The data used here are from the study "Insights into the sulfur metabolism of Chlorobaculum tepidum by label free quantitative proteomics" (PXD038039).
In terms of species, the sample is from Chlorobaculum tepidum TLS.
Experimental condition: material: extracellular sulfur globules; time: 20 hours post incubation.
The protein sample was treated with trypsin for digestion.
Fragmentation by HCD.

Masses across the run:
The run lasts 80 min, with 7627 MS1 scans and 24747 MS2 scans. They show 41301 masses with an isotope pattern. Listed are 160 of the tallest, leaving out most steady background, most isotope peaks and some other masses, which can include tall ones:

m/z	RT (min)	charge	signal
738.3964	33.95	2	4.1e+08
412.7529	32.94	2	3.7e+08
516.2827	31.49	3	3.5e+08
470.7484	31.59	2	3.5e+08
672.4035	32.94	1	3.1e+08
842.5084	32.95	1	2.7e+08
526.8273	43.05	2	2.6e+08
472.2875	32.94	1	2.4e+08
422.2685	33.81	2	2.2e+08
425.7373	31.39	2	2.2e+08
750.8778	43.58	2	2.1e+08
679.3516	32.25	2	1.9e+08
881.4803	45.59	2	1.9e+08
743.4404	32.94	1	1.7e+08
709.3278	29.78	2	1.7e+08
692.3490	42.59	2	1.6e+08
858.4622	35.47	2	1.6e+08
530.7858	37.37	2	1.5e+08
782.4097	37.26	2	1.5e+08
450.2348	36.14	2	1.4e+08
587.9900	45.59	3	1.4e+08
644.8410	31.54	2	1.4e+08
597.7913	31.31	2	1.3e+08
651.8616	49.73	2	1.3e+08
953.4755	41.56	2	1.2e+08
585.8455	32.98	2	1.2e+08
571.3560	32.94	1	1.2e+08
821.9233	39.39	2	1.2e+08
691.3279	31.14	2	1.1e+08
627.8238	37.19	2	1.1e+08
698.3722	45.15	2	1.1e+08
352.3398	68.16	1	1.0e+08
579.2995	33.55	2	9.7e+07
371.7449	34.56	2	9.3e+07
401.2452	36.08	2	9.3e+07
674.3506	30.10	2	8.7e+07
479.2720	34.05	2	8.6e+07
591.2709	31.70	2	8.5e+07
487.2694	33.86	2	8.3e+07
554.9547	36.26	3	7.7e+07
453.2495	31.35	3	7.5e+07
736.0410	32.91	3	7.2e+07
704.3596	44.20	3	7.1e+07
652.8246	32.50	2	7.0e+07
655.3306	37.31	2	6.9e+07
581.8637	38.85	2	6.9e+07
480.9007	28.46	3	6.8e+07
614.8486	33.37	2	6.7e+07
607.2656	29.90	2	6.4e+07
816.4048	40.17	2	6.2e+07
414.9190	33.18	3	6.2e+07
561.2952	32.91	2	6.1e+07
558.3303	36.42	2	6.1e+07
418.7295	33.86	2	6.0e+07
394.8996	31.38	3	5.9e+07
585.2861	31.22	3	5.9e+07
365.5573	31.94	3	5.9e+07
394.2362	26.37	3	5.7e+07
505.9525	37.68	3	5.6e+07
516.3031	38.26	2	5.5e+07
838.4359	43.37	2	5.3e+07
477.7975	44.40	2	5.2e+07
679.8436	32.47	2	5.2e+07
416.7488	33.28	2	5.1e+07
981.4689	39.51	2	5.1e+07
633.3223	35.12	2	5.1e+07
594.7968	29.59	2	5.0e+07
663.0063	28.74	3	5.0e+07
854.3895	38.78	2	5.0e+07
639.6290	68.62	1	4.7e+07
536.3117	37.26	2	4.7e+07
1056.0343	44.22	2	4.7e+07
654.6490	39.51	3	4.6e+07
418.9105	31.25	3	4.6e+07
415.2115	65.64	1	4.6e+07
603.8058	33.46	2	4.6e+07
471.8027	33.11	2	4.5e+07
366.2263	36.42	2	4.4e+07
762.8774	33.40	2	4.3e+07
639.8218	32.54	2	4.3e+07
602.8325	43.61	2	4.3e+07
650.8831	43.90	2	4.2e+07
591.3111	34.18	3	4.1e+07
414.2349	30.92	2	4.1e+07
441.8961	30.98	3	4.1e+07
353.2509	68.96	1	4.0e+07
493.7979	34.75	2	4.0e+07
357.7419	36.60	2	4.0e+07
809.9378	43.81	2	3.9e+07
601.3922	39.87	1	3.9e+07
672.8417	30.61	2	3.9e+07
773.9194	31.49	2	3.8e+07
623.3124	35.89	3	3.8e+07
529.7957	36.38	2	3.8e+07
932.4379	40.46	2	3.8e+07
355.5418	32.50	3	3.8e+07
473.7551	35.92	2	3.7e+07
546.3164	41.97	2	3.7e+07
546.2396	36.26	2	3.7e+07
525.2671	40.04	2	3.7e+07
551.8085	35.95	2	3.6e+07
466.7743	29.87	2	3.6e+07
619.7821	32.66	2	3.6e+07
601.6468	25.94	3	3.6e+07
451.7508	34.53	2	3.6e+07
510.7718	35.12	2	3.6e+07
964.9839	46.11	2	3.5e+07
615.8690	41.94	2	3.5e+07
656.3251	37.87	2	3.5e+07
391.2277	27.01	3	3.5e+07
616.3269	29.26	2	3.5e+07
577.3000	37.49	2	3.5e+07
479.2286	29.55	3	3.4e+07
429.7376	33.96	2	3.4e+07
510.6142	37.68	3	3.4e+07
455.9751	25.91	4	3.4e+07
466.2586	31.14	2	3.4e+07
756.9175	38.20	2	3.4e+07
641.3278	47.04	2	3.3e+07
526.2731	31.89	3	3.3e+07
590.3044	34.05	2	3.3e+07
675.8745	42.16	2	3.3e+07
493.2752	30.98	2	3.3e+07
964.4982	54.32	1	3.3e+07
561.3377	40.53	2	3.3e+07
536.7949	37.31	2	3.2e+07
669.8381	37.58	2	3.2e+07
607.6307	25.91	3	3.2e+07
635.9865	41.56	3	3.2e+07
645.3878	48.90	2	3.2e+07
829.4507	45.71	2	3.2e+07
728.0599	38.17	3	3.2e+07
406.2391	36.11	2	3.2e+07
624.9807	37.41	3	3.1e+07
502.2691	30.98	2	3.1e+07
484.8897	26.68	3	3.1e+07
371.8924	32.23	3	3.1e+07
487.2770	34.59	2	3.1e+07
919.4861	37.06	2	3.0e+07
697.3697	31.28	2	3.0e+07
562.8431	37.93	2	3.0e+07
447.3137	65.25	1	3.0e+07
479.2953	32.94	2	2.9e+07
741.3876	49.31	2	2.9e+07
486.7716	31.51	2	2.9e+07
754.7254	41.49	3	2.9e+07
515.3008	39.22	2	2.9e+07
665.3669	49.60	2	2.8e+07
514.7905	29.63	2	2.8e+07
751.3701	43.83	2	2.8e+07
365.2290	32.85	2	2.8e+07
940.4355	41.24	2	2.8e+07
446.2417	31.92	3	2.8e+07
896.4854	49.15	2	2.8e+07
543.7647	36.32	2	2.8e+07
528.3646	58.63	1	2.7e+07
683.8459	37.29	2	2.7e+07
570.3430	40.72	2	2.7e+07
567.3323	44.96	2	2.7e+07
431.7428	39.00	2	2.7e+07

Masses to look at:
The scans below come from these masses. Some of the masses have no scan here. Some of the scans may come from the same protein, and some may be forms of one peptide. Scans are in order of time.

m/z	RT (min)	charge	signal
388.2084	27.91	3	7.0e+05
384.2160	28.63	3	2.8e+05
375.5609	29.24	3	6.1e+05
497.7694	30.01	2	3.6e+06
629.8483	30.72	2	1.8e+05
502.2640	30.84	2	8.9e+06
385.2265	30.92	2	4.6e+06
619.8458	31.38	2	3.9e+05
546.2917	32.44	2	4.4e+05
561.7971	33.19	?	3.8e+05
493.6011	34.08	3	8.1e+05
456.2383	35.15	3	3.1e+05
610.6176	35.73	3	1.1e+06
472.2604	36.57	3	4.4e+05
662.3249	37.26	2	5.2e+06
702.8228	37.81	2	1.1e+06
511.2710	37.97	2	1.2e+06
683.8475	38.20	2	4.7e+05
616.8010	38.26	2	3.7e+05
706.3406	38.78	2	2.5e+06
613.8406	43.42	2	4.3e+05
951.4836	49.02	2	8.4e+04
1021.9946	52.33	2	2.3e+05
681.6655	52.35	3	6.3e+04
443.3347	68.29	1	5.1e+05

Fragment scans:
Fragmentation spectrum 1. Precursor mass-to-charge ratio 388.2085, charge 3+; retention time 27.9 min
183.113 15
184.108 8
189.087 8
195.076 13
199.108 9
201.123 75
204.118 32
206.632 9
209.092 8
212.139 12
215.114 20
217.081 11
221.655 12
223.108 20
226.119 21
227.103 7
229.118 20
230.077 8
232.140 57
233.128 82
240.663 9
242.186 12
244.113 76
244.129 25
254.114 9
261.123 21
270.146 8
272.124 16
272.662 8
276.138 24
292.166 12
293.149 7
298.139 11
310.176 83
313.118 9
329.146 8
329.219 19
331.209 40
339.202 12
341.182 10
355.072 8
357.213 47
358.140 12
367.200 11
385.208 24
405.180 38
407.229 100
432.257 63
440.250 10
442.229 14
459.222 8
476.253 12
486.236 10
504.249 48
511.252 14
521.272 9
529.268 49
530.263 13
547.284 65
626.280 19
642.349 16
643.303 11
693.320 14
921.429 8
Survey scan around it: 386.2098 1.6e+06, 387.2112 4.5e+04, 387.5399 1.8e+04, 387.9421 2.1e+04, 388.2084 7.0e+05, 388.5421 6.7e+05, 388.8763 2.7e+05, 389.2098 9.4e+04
Peak annotations:
407.229,y3
310.176,y2
504.249,y4-NH3
357.213,b3
204.118,y3²⁺
329.219,a3
642.349,b6
693.320,y6
339.202,b3-H2O
292.166,y2-H2O
242.186,b2
521.272,y4
921.429,y8
293.149,y2-NH3
Putative IDs: {"IKDIGDNPYK": 0.99}
From: Heterodisulfide reductase, subunit A/hydrogenase, delta subunit, putative (CT0867, Q8KE25)
Probable co-eluting peptide: M(ox)KEVIDTVGR, charge 3, m/z 388.54; its peaks: y2 232.140, b2 276.138, y3 331.209, b3 405.180, y4 432.257, y5 547.284

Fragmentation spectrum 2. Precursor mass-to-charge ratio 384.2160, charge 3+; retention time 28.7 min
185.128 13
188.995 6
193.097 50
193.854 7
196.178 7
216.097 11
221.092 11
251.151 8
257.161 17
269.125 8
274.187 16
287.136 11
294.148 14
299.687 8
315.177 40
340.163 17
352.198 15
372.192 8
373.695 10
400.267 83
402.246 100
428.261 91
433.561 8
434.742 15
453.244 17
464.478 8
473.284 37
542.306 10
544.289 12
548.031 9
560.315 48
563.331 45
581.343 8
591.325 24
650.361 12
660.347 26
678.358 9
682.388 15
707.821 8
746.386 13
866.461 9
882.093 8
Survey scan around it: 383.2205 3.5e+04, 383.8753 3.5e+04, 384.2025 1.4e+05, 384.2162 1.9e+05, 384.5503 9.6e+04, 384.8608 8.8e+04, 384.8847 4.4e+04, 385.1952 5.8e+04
Peak annotations:
402.246,y4
428.261,b4
400.267,a4
560.315,y6
563.331,a5
315.177,b3
473.284,y5
660.347,b6-H2O
591.325,b5
257.161,y2-NH3
274.187,y2
650.361,a6
287.136,int. SAGA
216.097,int. SAG
542.306,y6-H2O
678.358,b6
Putative IDs: {"RTGIYSAGAVR": 0.99}
From: Heterodisulfide reductase, subunit A/hydrogenase, delta subunit, putative (CT0867, Q8KE25)

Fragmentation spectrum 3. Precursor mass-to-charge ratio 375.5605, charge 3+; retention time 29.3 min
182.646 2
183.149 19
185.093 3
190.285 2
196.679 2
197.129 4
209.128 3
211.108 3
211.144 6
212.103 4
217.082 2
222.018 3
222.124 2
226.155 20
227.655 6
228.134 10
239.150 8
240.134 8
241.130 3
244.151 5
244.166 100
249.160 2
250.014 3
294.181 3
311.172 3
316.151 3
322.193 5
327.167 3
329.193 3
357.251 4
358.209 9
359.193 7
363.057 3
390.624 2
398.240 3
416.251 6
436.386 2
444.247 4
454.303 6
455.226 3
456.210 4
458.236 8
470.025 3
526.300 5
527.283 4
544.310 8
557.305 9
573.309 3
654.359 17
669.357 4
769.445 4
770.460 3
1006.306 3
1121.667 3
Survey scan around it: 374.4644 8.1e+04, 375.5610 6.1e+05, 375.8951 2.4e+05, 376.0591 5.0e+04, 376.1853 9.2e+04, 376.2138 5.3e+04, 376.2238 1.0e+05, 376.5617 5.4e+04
Peak annotations:
244.166,y2
226.155,y2-H2O
228.134,b2
227.655,y4²⁺
454.303,y4
444.247,int. KSEV
769.445,y7
357.251,y3
211.108,b2-NH3
316.151,int. SEV
Putative IDs: {"VQKSEVPIPK": 0.99}
From: Heterodisulfide reductase, subunit A/hydrogenase, delta subunit, putative (CT0867, Q8KE25)

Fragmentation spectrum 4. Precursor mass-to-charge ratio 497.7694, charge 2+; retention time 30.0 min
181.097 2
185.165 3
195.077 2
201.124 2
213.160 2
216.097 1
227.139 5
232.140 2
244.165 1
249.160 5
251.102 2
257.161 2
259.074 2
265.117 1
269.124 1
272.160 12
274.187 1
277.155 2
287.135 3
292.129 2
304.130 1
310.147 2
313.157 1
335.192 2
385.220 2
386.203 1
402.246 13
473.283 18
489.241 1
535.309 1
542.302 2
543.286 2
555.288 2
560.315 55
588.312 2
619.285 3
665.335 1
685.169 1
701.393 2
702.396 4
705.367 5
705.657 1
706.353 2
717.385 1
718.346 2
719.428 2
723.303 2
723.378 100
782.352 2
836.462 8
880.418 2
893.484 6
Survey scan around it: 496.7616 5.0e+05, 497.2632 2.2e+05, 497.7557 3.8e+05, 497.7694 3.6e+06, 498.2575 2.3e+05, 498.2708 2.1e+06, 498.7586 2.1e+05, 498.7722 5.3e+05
Against scan 2, the neutral mass is about 156.10 Da lighter. Shared peaks include that scan's y2, y4, y5 and y6. Moved by the same mass: scan 2's b4 to 272.160 (b3 here).
Peak annotations:
723.378,y7
560.315,y6
473.283,y5
402.246,y4
272.160,b3
836.462,y8
893.484,y9
705.367,y7-H2O
249.160,int. IY-CO
287.135,int. SAGA
257.161,y2-NH3
706.353,y7-NH3
277.155,int. IY
542.302,y6-H2O
251.102,int. YS
543.286,y6-NH3
385.220,y4-NH3
216.097,int. SAG
244.165,a3
274.187,y2
Putative IDs: {"TGIYSAGAVR": 0.99}
From: Heterodisulfide reductase, subunit A/hydrogenase, delta subunit, putative (CT0867, Q8KE25)

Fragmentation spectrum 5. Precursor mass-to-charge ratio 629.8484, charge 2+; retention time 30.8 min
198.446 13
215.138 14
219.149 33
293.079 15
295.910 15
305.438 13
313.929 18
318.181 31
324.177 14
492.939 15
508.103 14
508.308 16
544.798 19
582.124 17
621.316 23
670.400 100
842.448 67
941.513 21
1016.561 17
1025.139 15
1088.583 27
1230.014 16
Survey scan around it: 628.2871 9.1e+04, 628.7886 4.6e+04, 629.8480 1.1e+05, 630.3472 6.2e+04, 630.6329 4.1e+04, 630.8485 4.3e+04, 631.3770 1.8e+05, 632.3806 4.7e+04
Peak annotations:
670.400,y6
842.448,y8
318.181,b3
1088.583,y10
941.513,y9
544.798,y10²⁺
Putative IDs: {"AVFVGDPNGKVR": 0.90}
From: Peroxiredoxin (CT1747, Q8KBN8)

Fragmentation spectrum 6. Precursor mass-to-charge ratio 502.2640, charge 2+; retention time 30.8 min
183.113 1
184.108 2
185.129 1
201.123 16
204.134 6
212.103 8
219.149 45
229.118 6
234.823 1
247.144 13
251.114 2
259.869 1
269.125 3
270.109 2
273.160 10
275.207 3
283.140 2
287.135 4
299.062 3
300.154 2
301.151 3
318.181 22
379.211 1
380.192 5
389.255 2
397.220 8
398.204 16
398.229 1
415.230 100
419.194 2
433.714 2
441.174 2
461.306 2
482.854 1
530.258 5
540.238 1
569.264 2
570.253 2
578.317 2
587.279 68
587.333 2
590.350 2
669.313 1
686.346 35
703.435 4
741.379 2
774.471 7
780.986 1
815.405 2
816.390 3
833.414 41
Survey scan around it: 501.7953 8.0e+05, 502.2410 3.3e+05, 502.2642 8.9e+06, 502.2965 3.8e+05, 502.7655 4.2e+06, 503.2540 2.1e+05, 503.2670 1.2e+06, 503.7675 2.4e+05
Against scan 5, this peptide measures about 255.17 Da lighter. Recurring here: that scan's b3. Moved by the same mass: that scan's y6 to 415.230 (y4 here), y8 to 587.279 (y6 here), y10 to 833.414 (y8 here).
Peak annotations:
415.230,y4
587.279,y6
219.149,int. VF-CO
833.414,y8
686.346,b7
318.181,b3
398.204,y4-NH3
247.144,int. VF
397.220,y4-H2O
212.103,int. PN
204.134,y2
530.258,y5
269.125,int. PNG
301.151,y3-NH3
816.390,y8-NH3
570.253,y6-NH3
569.264,y6-H2O
419.194,int. FVGD
270.109,int. GDP
815.405,y8-H2O
184.108,int. PN-CO
669.313,y7-NH3
Putative IDs: {"AVFVGDPNGK": 0.99}
From: Peroxiredoxin (CT1747, Q8KBN8)
Probable co-eluting peptide: DLALESVKK, charge 2, m/z 501.80; its peaks: b2 229.118, y2 275.207, b3 300.154, y4 461.306, y5 590.350, y6 703.435, y7 774.471

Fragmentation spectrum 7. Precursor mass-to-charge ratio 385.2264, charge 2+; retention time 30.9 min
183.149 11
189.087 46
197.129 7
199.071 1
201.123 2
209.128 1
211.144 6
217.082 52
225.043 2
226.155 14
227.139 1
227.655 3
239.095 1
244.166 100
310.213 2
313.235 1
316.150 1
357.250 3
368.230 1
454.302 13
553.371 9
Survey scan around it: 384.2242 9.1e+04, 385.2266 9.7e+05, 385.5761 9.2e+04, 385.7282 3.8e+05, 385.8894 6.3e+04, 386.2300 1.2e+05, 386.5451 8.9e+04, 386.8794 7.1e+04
Against scan 3, the neutral mass is about 355.22 Da lighter. The peaks in common include that scan's y2, y3, y4 and y4²⁺.
Peak annotations:
244.166,y2
217.082,b2
189.087,a2
226.155,y2-H2O
454.302,y4
183.149,int. PI-CO
553.371,y5
197.129,int. VP
211.144,int. PI
227.655,y4²⁺
357.250,y3
310.213,int. VPI
227.139,y2-NH3
316.150,b3
199.071,b2-H2O
Putative IDs: {"SEVPIPK": 0.99}
From: Heterodisulfide reductase, subunit A/hydrogenase, delta subunit, putative (CT0867, Q8KE25)

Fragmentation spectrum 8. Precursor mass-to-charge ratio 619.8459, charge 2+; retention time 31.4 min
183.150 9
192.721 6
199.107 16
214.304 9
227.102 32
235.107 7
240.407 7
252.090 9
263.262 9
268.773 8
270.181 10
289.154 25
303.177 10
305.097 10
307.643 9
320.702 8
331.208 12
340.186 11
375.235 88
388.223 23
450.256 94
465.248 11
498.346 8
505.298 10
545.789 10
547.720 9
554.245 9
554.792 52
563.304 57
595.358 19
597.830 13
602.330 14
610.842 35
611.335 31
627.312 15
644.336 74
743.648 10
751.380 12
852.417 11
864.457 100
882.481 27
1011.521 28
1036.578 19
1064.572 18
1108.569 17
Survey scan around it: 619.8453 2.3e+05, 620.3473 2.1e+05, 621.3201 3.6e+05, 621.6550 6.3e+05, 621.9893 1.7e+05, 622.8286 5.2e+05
Peak annotations: -
Putative IDs: no reliable match

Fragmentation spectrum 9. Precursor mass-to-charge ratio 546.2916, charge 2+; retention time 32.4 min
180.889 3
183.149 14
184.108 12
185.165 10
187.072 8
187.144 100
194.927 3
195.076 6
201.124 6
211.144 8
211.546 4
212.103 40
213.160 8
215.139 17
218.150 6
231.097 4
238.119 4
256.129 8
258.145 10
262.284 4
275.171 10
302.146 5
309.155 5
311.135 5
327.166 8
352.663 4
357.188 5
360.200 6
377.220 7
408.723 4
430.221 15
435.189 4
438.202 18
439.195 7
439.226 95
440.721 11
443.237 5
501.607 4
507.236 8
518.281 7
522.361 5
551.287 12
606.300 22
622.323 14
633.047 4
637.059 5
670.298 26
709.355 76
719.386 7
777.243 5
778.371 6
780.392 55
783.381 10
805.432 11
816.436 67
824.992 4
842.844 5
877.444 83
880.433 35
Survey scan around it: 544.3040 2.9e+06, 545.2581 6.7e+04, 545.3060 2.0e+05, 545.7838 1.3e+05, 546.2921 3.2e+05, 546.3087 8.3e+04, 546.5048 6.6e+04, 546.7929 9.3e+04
Peak annotations:
187.144,a2
439.226,y8²⁺
877.444,y8
709.355,y6
780.392,y7
438.202,y3
215.139,b2
430.221,y8-H2O²⁺
183.149,int. LP-CO
622.323,y5
551.287,y4
258.145,y2-NH3
275.171,y2
327.166,int. PASA
256.129,int. PAS
211.144,int. LP
238.119,int. PAS-H2O
435.189,int. SALM(diox)
Putative IDs: {"TLPASALM(diox)QK": 0.90}
From: CBS domain protein (CT2044, Q8KAV7)

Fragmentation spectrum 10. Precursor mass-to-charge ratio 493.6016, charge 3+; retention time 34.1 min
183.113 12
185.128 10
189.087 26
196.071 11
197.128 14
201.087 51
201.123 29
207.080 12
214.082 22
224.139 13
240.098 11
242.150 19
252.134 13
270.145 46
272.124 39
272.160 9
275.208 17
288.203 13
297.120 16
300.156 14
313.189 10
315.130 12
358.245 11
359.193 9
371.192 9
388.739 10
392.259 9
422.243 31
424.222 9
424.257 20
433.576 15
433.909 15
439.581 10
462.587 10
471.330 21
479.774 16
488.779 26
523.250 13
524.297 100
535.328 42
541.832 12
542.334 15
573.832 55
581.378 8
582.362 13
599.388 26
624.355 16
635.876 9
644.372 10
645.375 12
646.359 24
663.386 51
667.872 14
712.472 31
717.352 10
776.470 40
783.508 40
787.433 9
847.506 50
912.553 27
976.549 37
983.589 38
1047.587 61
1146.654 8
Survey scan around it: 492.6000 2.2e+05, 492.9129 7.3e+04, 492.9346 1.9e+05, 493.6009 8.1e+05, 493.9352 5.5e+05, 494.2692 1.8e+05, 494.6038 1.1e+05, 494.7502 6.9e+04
Peak annotations:
524.297,y9²⁺
1047.587,y9
573.832,y10²⁺
201.087,int. AE
663.386,y5
847.506,y7
535.328,y4
783.508,y7-CH4SO
776.470,y6
272.124,int. AEA
983.589,y9-CH4SO
976.549,y8
422.243,y3
712.472,y6-CH4SO
201.123,int. TV
912.553,y8-CH4SO
488.779,y8²⁺
189.087,int. ST
599.388,y5-CH4SO
646.359,y5-NH3
214.082,b3-H2O
471.330,y4-CH4SO
424.257,y7²⁺
242.150,int. LQ
275.208,y2
479.774,y8-H2O²⁺
624.355,y11²⁺
542.334,y10-CH4SO²⁺+i
300.156,int. VAE
667.872,y12²⁺
541.832,y10-CH4SO²⁺
183.113,int. TV-H2O
315.130,b4-H2O
358.245,y3-CH4SO
185.128,int. AL
388.739,y6²⁺
313.189,int. ALQ
635.876,y12-CH4SO²⁺
359.193,int. STVA
272.160,int. TVA
392.259,y7-CH4SO²⁺
371.192,int. VAEA
1146.654,y10
Putative IDs: {"GSSTVAEALQLM(ox)KK": 0.99}
From: CBS domain protein (CT2044, Q8KAV7)

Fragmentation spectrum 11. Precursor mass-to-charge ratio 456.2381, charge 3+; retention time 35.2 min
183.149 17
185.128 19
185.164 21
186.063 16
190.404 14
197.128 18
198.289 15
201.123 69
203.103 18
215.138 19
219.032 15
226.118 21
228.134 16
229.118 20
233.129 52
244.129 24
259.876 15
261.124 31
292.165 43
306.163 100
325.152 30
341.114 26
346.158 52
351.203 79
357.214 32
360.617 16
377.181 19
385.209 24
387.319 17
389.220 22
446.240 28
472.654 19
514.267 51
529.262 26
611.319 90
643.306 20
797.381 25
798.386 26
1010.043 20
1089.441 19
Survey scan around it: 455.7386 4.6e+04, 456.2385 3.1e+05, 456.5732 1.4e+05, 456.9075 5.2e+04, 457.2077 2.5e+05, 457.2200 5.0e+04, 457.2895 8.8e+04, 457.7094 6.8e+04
Relative to scan 1, this peptide measures about 204.09 Da heavier. Recurring here: scan 1's b3. Shifted by that mass, divided by the ion's charge: scan 1's y2 to 514.267 (y4 here), y3 to 611.319 (y5 here), y3²⁺ to 306.163 (y5²⁺ here).
Peak annotations:
306.163,y5²⁺
611.319,y5
351.203,y3
514.267,y4
357.214,b3
446.240,int. PYKG
389.220,int. PYK
Putative IDs: {"IKDIGDNPYKGF": 0.90}
From: Heterodisulfide reductase, subunit A/hydrogenase, delta subunit, putative (CT0867, Q8KE25)

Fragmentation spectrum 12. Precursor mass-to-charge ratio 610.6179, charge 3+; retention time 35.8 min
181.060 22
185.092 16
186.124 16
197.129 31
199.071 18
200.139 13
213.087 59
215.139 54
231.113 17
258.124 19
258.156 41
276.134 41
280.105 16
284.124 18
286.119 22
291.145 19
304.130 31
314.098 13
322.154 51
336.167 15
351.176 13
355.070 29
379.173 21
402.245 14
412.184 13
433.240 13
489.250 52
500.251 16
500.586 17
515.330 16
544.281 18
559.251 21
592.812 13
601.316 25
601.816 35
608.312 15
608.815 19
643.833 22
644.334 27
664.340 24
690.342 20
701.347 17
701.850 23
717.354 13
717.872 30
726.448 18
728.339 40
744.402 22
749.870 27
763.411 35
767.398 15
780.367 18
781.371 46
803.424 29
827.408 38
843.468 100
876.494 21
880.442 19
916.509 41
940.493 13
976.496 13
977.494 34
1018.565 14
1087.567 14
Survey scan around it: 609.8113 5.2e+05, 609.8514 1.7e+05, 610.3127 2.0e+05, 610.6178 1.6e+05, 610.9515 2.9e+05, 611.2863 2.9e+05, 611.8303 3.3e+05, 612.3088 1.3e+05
Peak annotations:
322.154,y2
258.156,y2-CH4SO
728.339,y5
827.408,y6
763.411,y6-CH4SO
717.872,y13-CH4SO²⁺
644.334,y11²⁺+i
749.870,y13²⁺
664.340,y5-CH4SO
701.850,y12²⁺+i
643.833,y11²⁺
876.494,y7-CH4SO
608.815,y10²⁺+i
199.071,b2-H2O
544.281,y8²⁺
500.586,y13³⁺+i
701.347,y12²⁺
500.251,y13³⁺
608.312,y10²⁺
1087.567,y8
940.493,y7
314.098,b3-H2O
Putative IDs: {"ESDPDAGAFIVYKDM(ox)R": 0.99}
From: Heterodisulfide reductase, subunit A/hydrogenase, delta subunit, putative (CT0867, Q8KE25)

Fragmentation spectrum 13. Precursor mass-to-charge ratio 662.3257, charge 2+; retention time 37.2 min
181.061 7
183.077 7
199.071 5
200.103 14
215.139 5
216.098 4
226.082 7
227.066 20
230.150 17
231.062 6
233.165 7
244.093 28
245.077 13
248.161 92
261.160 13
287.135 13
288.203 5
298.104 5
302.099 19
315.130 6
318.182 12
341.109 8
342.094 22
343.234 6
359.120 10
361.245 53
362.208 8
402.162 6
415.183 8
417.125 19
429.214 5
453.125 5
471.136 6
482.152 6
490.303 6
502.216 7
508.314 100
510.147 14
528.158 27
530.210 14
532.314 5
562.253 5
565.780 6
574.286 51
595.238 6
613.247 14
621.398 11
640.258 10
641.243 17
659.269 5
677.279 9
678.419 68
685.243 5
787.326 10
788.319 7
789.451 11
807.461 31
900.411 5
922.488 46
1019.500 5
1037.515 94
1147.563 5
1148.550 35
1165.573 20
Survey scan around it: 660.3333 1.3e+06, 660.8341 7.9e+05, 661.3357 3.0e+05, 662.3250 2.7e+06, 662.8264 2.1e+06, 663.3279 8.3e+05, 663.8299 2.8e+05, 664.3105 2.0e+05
Peak annotations:
508.314,y4
1037.515,y9
248.161,y2
678.419,y6
361.245,y3
574.286,y10-H2O²⁺
922.488,y8
1148.550,y10-NH3
807.461,y7
244.093,int. QD
1165.573,y10
227.066,int. DE-H2O
302.099,int. DEG
417.125,int. DDEG
230.150,y2-H2O
200.103,int. AQ
261.160,int. IF
245.077,int. DE
287.135,b3
318.182,int. GIF
789.451,y7-H2O
621.398,y5
359.120,int. QDD
362.208,int. FLT
415.183,int. DEGI
233.165,int. IF-CO
490.303,y4-H2O
231.062,int. DD
343.234,y3-H2O
315.130,int. AQD
402.162,b4
215.139,int. LT
1147.563,y10-H2O
1019.500,y9-H2O
685.243,b7-H2O
216.098,int. QD-CO
Putative IDs: {"SAQDDEGIFLTK": 0.99}
From: Heterodisulfide reductase, subunit A/hydrogenase, delta subunit, putative (CT0867, Q8KE25)

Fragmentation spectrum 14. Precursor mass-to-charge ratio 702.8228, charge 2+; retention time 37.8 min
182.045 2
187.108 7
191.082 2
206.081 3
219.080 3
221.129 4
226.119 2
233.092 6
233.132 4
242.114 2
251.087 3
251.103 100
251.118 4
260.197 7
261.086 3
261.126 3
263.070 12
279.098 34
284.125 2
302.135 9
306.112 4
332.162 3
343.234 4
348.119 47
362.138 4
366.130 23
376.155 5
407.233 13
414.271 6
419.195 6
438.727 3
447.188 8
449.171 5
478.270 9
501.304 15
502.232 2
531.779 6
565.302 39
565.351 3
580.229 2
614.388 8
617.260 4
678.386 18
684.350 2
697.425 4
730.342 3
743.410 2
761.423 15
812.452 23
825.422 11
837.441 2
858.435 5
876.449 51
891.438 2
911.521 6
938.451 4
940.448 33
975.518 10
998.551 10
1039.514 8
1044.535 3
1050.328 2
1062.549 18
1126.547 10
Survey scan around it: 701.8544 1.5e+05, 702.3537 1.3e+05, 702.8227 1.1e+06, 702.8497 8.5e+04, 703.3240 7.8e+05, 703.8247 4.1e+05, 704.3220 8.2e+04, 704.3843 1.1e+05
Peak annotations:
251.103,a2
876.449,y8-CH4SO
348.119,b3-H2O
565.302,y5
279.098,b2
940.448,y8
366.130,b3
678.386,y6
1062.549,y10-CH4SO
501.304,y5-CH4SO
761.423,y7-CH4SO
407.233,y3
263.070,int. DM(ox)
825.422,y7
1126.547,y10
975.518,y9-CH4SO
478.270,y4
302.135,int. SVD
1039.514,y9
614.388,y6-CH4SO
447.188,b4-H2O
260.197,y2
187.108,int. SV
419.195,int. M(ox)ISA
414.271,y4-CH4SO
376.155,int. DM(ox)I
449.171,int. SVDM(ox)
362.138,int. VDM(ox)
233.132,int. M(ox)I-CO
306.112,int. SAM(ox)
343.234,y3-CH4SO
219.080,int. AM(ox)
261.126,int. M(ox)I
261.086,b2-H2O
332.162,int. AM(ox)I
284.125,int. SVD-H2O
580.229,b5
Putative IDs: {"DYSVDM(ox)ISAM(ox)IK": 0.99}
From: Heterodisulfide reductase, subunit A/hydrogenase, delta subunit, putative (CT0867, Q8KE25)

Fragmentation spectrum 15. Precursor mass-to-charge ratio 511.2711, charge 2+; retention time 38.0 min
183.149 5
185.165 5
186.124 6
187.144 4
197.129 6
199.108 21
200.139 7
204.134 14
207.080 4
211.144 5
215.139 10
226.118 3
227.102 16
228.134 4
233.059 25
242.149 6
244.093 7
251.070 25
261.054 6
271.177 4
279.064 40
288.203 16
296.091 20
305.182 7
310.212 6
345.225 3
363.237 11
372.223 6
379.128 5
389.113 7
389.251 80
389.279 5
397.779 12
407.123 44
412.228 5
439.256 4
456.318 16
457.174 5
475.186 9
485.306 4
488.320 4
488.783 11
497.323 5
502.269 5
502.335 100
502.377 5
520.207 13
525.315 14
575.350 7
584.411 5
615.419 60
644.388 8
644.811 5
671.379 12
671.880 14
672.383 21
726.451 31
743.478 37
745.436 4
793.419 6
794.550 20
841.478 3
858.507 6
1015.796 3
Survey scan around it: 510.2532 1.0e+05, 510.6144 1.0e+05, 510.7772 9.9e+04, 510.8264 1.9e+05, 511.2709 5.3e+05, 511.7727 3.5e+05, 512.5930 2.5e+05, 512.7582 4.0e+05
Peak annotations:
502.335,y4
389.251,y3
615.419,y5
407.123,b3
279.064,b2
743.478,y6
726.451,y6-NH3
251.070,a2
288.203,y2
520.207,b4
363.237,y6-H2O²⁺
215.139,int. IT
389.113,b3-H2O
244.093,int. DQ
261.054,b2-H2O
372.223,y3-NH3
858.507,y7
197.129,int. IT-H2O
242.149,int. QL
502.269,precursor-H2O²⁺
379.128,a3
187.144,int. IT-CO
271.177,y2-NH3
485.306,y4-NH3
841.478,y7-NH3
Putative IDs: {"M(diox)DQLITLR": 0.90}
From: CBS domain protein (CT2044, Q8KAV7)

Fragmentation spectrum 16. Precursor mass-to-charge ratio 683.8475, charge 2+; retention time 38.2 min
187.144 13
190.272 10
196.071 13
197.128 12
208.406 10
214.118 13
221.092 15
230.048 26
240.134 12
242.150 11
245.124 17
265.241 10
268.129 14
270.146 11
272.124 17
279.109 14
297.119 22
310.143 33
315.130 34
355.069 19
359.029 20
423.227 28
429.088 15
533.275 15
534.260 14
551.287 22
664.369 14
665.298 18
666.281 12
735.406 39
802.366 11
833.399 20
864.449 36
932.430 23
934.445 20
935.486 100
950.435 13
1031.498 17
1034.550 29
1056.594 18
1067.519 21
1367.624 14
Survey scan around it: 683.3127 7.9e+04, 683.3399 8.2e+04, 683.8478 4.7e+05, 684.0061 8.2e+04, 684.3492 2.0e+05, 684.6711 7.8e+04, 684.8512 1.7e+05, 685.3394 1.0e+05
Relative to scan 10, this peptide measures about 112.10 Da lighter. Shifted by that mass: scan 10's y3 to 310.143 (y2 here), y4 to 423.227 (y3 here), y5 to 551.287 (y4 here), y6 to 664.369 (y5 here), y7 to 735.406 (y6 here).
Peak annotations:
935.486,y8
735.406,y6
864.449,y7
315.130,b4-H2O
310.143,y2
1034.550,y9
423.227,y3
551.287,y4
272.124,int. AEA
533.275,y4-H2O
534.260,y4-NH3
664.369,y5
242.150,int. LQ
Putative IDs: {"GSSTVAEALQLM(diox)K": 0.90}
From: CBS domain protein (CT2044, Q8KAV7)

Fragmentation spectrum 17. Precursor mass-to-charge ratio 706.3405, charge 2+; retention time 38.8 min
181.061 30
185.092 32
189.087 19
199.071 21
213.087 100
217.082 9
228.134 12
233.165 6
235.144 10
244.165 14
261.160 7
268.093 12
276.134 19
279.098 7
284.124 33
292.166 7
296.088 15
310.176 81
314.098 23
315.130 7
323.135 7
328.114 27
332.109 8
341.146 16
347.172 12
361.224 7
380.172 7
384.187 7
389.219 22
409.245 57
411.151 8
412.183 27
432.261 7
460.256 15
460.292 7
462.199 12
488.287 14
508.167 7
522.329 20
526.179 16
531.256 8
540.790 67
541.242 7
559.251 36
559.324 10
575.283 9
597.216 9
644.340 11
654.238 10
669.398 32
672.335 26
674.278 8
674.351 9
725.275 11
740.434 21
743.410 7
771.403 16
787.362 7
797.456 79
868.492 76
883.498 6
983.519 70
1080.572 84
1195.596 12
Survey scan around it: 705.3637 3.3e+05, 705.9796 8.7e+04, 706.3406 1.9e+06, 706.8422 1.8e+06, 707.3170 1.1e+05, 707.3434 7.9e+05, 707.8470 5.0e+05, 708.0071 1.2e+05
Against scan 12, this peptide measures about 418.17 Da lighter. Moved by the same mass, divided by the ion's charge: scan 12's y5 to 310.176 (y2 here), y6 to 409.245 (y3 here), y7 to 522.329 (y4 here), y8 to 669.398 (y5 here), y13²⁺ to 540.790 (y10²⁺ here).
Peak annotations:
213.087,int. DP
1080.572,y10
310.176,y2
797.456,y7
868.492,y8
983.519,y9
540.790,y10²⁺
409.245,y3
559.251,int. PDAGAF
284.124,int. PDA
185.092,int. DP-CO
669.398,y5
328.114,int. DPD
412.183,int. PDAGA
314.098,b3-H2O
389.219,int. GAFI
199.071,b2-H2O
740.434,y6
522.329,y4
276.134,int. GAF
189.087,a2
526.179,b5-H2O
341.146,int. PDAG
347.172,int. AGAF
1195.596,y11
725.275,b8-H2O
654.238,b7-H2O
597.216,b6-H2O
217.082,b2
332.109,b3
411.151,b4-H2O
292.166,y2-H2O
261.160,int. FI
315.130,int. DAGA
233.165,int. FI-CO
Putative IDs: {"ESDPDAGAFIVYK": 0.99}
From: Heterodisulfide reductase, subunit A/hydrogenase, delta subunit, putative (CT0867, Q8KE25)

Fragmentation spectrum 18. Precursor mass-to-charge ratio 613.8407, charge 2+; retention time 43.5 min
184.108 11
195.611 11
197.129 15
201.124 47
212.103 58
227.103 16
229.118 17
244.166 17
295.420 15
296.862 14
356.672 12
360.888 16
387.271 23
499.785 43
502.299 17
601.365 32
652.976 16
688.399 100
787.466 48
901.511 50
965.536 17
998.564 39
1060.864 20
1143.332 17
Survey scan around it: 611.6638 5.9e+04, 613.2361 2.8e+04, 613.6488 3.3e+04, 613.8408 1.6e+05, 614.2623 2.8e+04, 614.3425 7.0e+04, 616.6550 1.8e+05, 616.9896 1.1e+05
Peak annotations:
688.399,y6
212.103,int. PN
901.511,y8
787.466,y7
201.124,a2
499.785,y9²⁺
998.564,y9
601.365,y5
387.271,y3
229.118,b2
502.299,y4
184.108,int. PN-CO
Putative IDs: {"DLPNVSVDVLR": 0.99}
From: Phosphopantetheine adenylyltransferase (coaD, Q8KDS9)

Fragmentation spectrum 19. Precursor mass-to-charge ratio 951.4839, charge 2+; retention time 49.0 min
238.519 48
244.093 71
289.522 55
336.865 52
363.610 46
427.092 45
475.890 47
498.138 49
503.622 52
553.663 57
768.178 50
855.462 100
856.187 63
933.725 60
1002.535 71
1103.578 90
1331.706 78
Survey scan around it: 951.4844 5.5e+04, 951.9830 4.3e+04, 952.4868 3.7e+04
Peak annotations:
855.462,y8
1103.578,y10
1331.706,y12
244.093,b2
1002.535,y9
Putative IDs: {"ENLDVDITFPIVAANDR": 0.90}
From: Peroxiredoxin (CT1747, Q8KBN8)

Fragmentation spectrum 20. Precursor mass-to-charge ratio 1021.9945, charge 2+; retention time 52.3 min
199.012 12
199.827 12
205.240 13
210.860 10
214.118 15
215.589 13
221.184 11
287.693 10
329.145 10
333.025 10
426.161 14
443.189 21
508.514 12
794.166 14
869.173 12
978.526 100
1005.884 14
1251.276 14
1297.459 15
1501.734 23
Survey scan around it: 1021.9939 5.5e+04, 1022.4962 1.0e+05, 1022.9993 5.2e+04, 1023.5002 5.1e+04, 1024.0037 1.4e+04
Peak annotations:
978.526,y8
1501.734,y12
443.189,b4
214.118,b2
426.161,b4-NH3
329.145,int. NDV
Putative IDs: {"VNNDVFNFDPLTYVTER": 0.90}
From: Heterodisulfide reductase, subunit A/hydrogenase, delta subunit, putative (CT0867, Q8KE25)

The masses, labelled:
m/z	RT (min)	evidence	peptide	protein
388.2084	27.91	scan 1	IKDIGDNPYK	Heterodisulfide reductase, subunit A/hydrogenase, delta subunit, putative (Q8KE25)
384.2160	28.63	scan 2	RTGIYSAGAVR	Heterodisulfide reductase, subunit A/hydrogenase, delta subunit, putative (Q8KE25)
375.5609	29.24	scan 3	VQKSEVPIPK	Heterodisulfide reductase, subunit A/hydrogenase, delta subunit, putative (Q8KE25)
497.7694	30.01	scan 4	TGIYSAGAVR	Heterodisulfide reductase, subunit A/hydrogenase, delta subunit, putative (Q8KE25)
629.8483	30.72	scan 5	AVFVGDPNGKVR	CT1747
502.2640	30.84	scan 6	AVFVGDPNGK	CT1747
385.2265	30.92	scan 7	SEVPIPK	Heterodisulfide reductase, subunit A/hydrogenase, delta subunit, putative (Q8KE25)
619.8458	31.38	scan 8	unlabelled	-
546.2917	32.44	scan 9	TLPASALM(diox)QK	CBS domain protein (Q8KAV7)
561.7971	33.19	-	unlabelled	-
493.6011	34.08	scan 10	GSSTVAEALQLM(ox)KK	CBS domain protein (Q8KAV7)
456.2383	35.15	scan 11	IKDIGDNPYKGF	Heterodisulfide reductase, subunit A/hydrogenase, delta subunit, putative (Q8KE25)
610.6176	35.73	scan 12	ESDPDAGAFIVYKDM(ox)R	Heterodisulfide reductase, subunit A/hydrogenase, delta subunit, putative (Q8KE25)
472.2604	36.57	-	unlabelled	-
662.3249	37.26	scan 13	SAQDDEGIFLTK	Heterodisulfide reductase, subunit A/hydrogenase, delta subunit, putative (Q8KE25)
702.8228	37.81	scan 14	DYSVDM(ox)ISAM(ox)IK	Heterodisulfide reductase, subunit A/hydrogenase, delta subunit, putative (Q8KE25)
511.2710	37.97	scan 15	M(diox)DQLITLR	CBS domain protein (Q8KAV7)
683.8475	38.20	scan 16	GSSTVAEALQLM(diox)K	CBS domain protein (Q8KAV7)
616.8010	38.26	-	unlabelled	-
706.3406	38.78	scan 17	ESDPDAGAFIVYK	Heterodisulfide reductase, subunit A/hydrogenase, delta subunit, putative (Q8KE25)
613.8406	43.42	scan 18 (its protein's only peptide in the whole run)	DLPNVSVDVLR	coaD (rests on one peptide)
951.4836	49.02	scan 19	ENLDVDITFPIVAANDR	CT1747
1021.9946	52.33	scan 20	VNNDVFNFDPLTYVTER	Heterodisulfide reductase, subunit A/hydrogenase, delta subunit, putative (Q8KE25)
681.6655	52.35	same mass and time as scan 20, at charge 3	VNNDVFNFDPLTYVTER	Heterodisulfide reductase, subunit A/hydrogenase, delta subunit, putative (Q8KE25)
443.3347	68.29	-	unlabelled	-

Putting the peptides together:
- Scans 1, 2, 3, 4, 7, 11, 12, 13, 14, 17 and 20: 11 peptides of Heterodisulfide reductase, subunit A/hydrogenase, delta subunit, putative (CT0867, Q8KE25). These scans cover residues 75-91, 127-136, 338-353, 364-375, 488-498, 596-607 and 739-750 of its 750 residues.
- Scans 5, 6 and 19: 3 peptides of Peroxiredoxin (CT1747, Q8KBN8). These scans cover residues 85-101 and 120-131 of its 211 residues.
- Scans 9, 10, 15 and 16: 4 peptides of CBS domain protein (CT2044, Q8KAV7). These scans cover residues 1-18 and 25-38 of its 148 residues.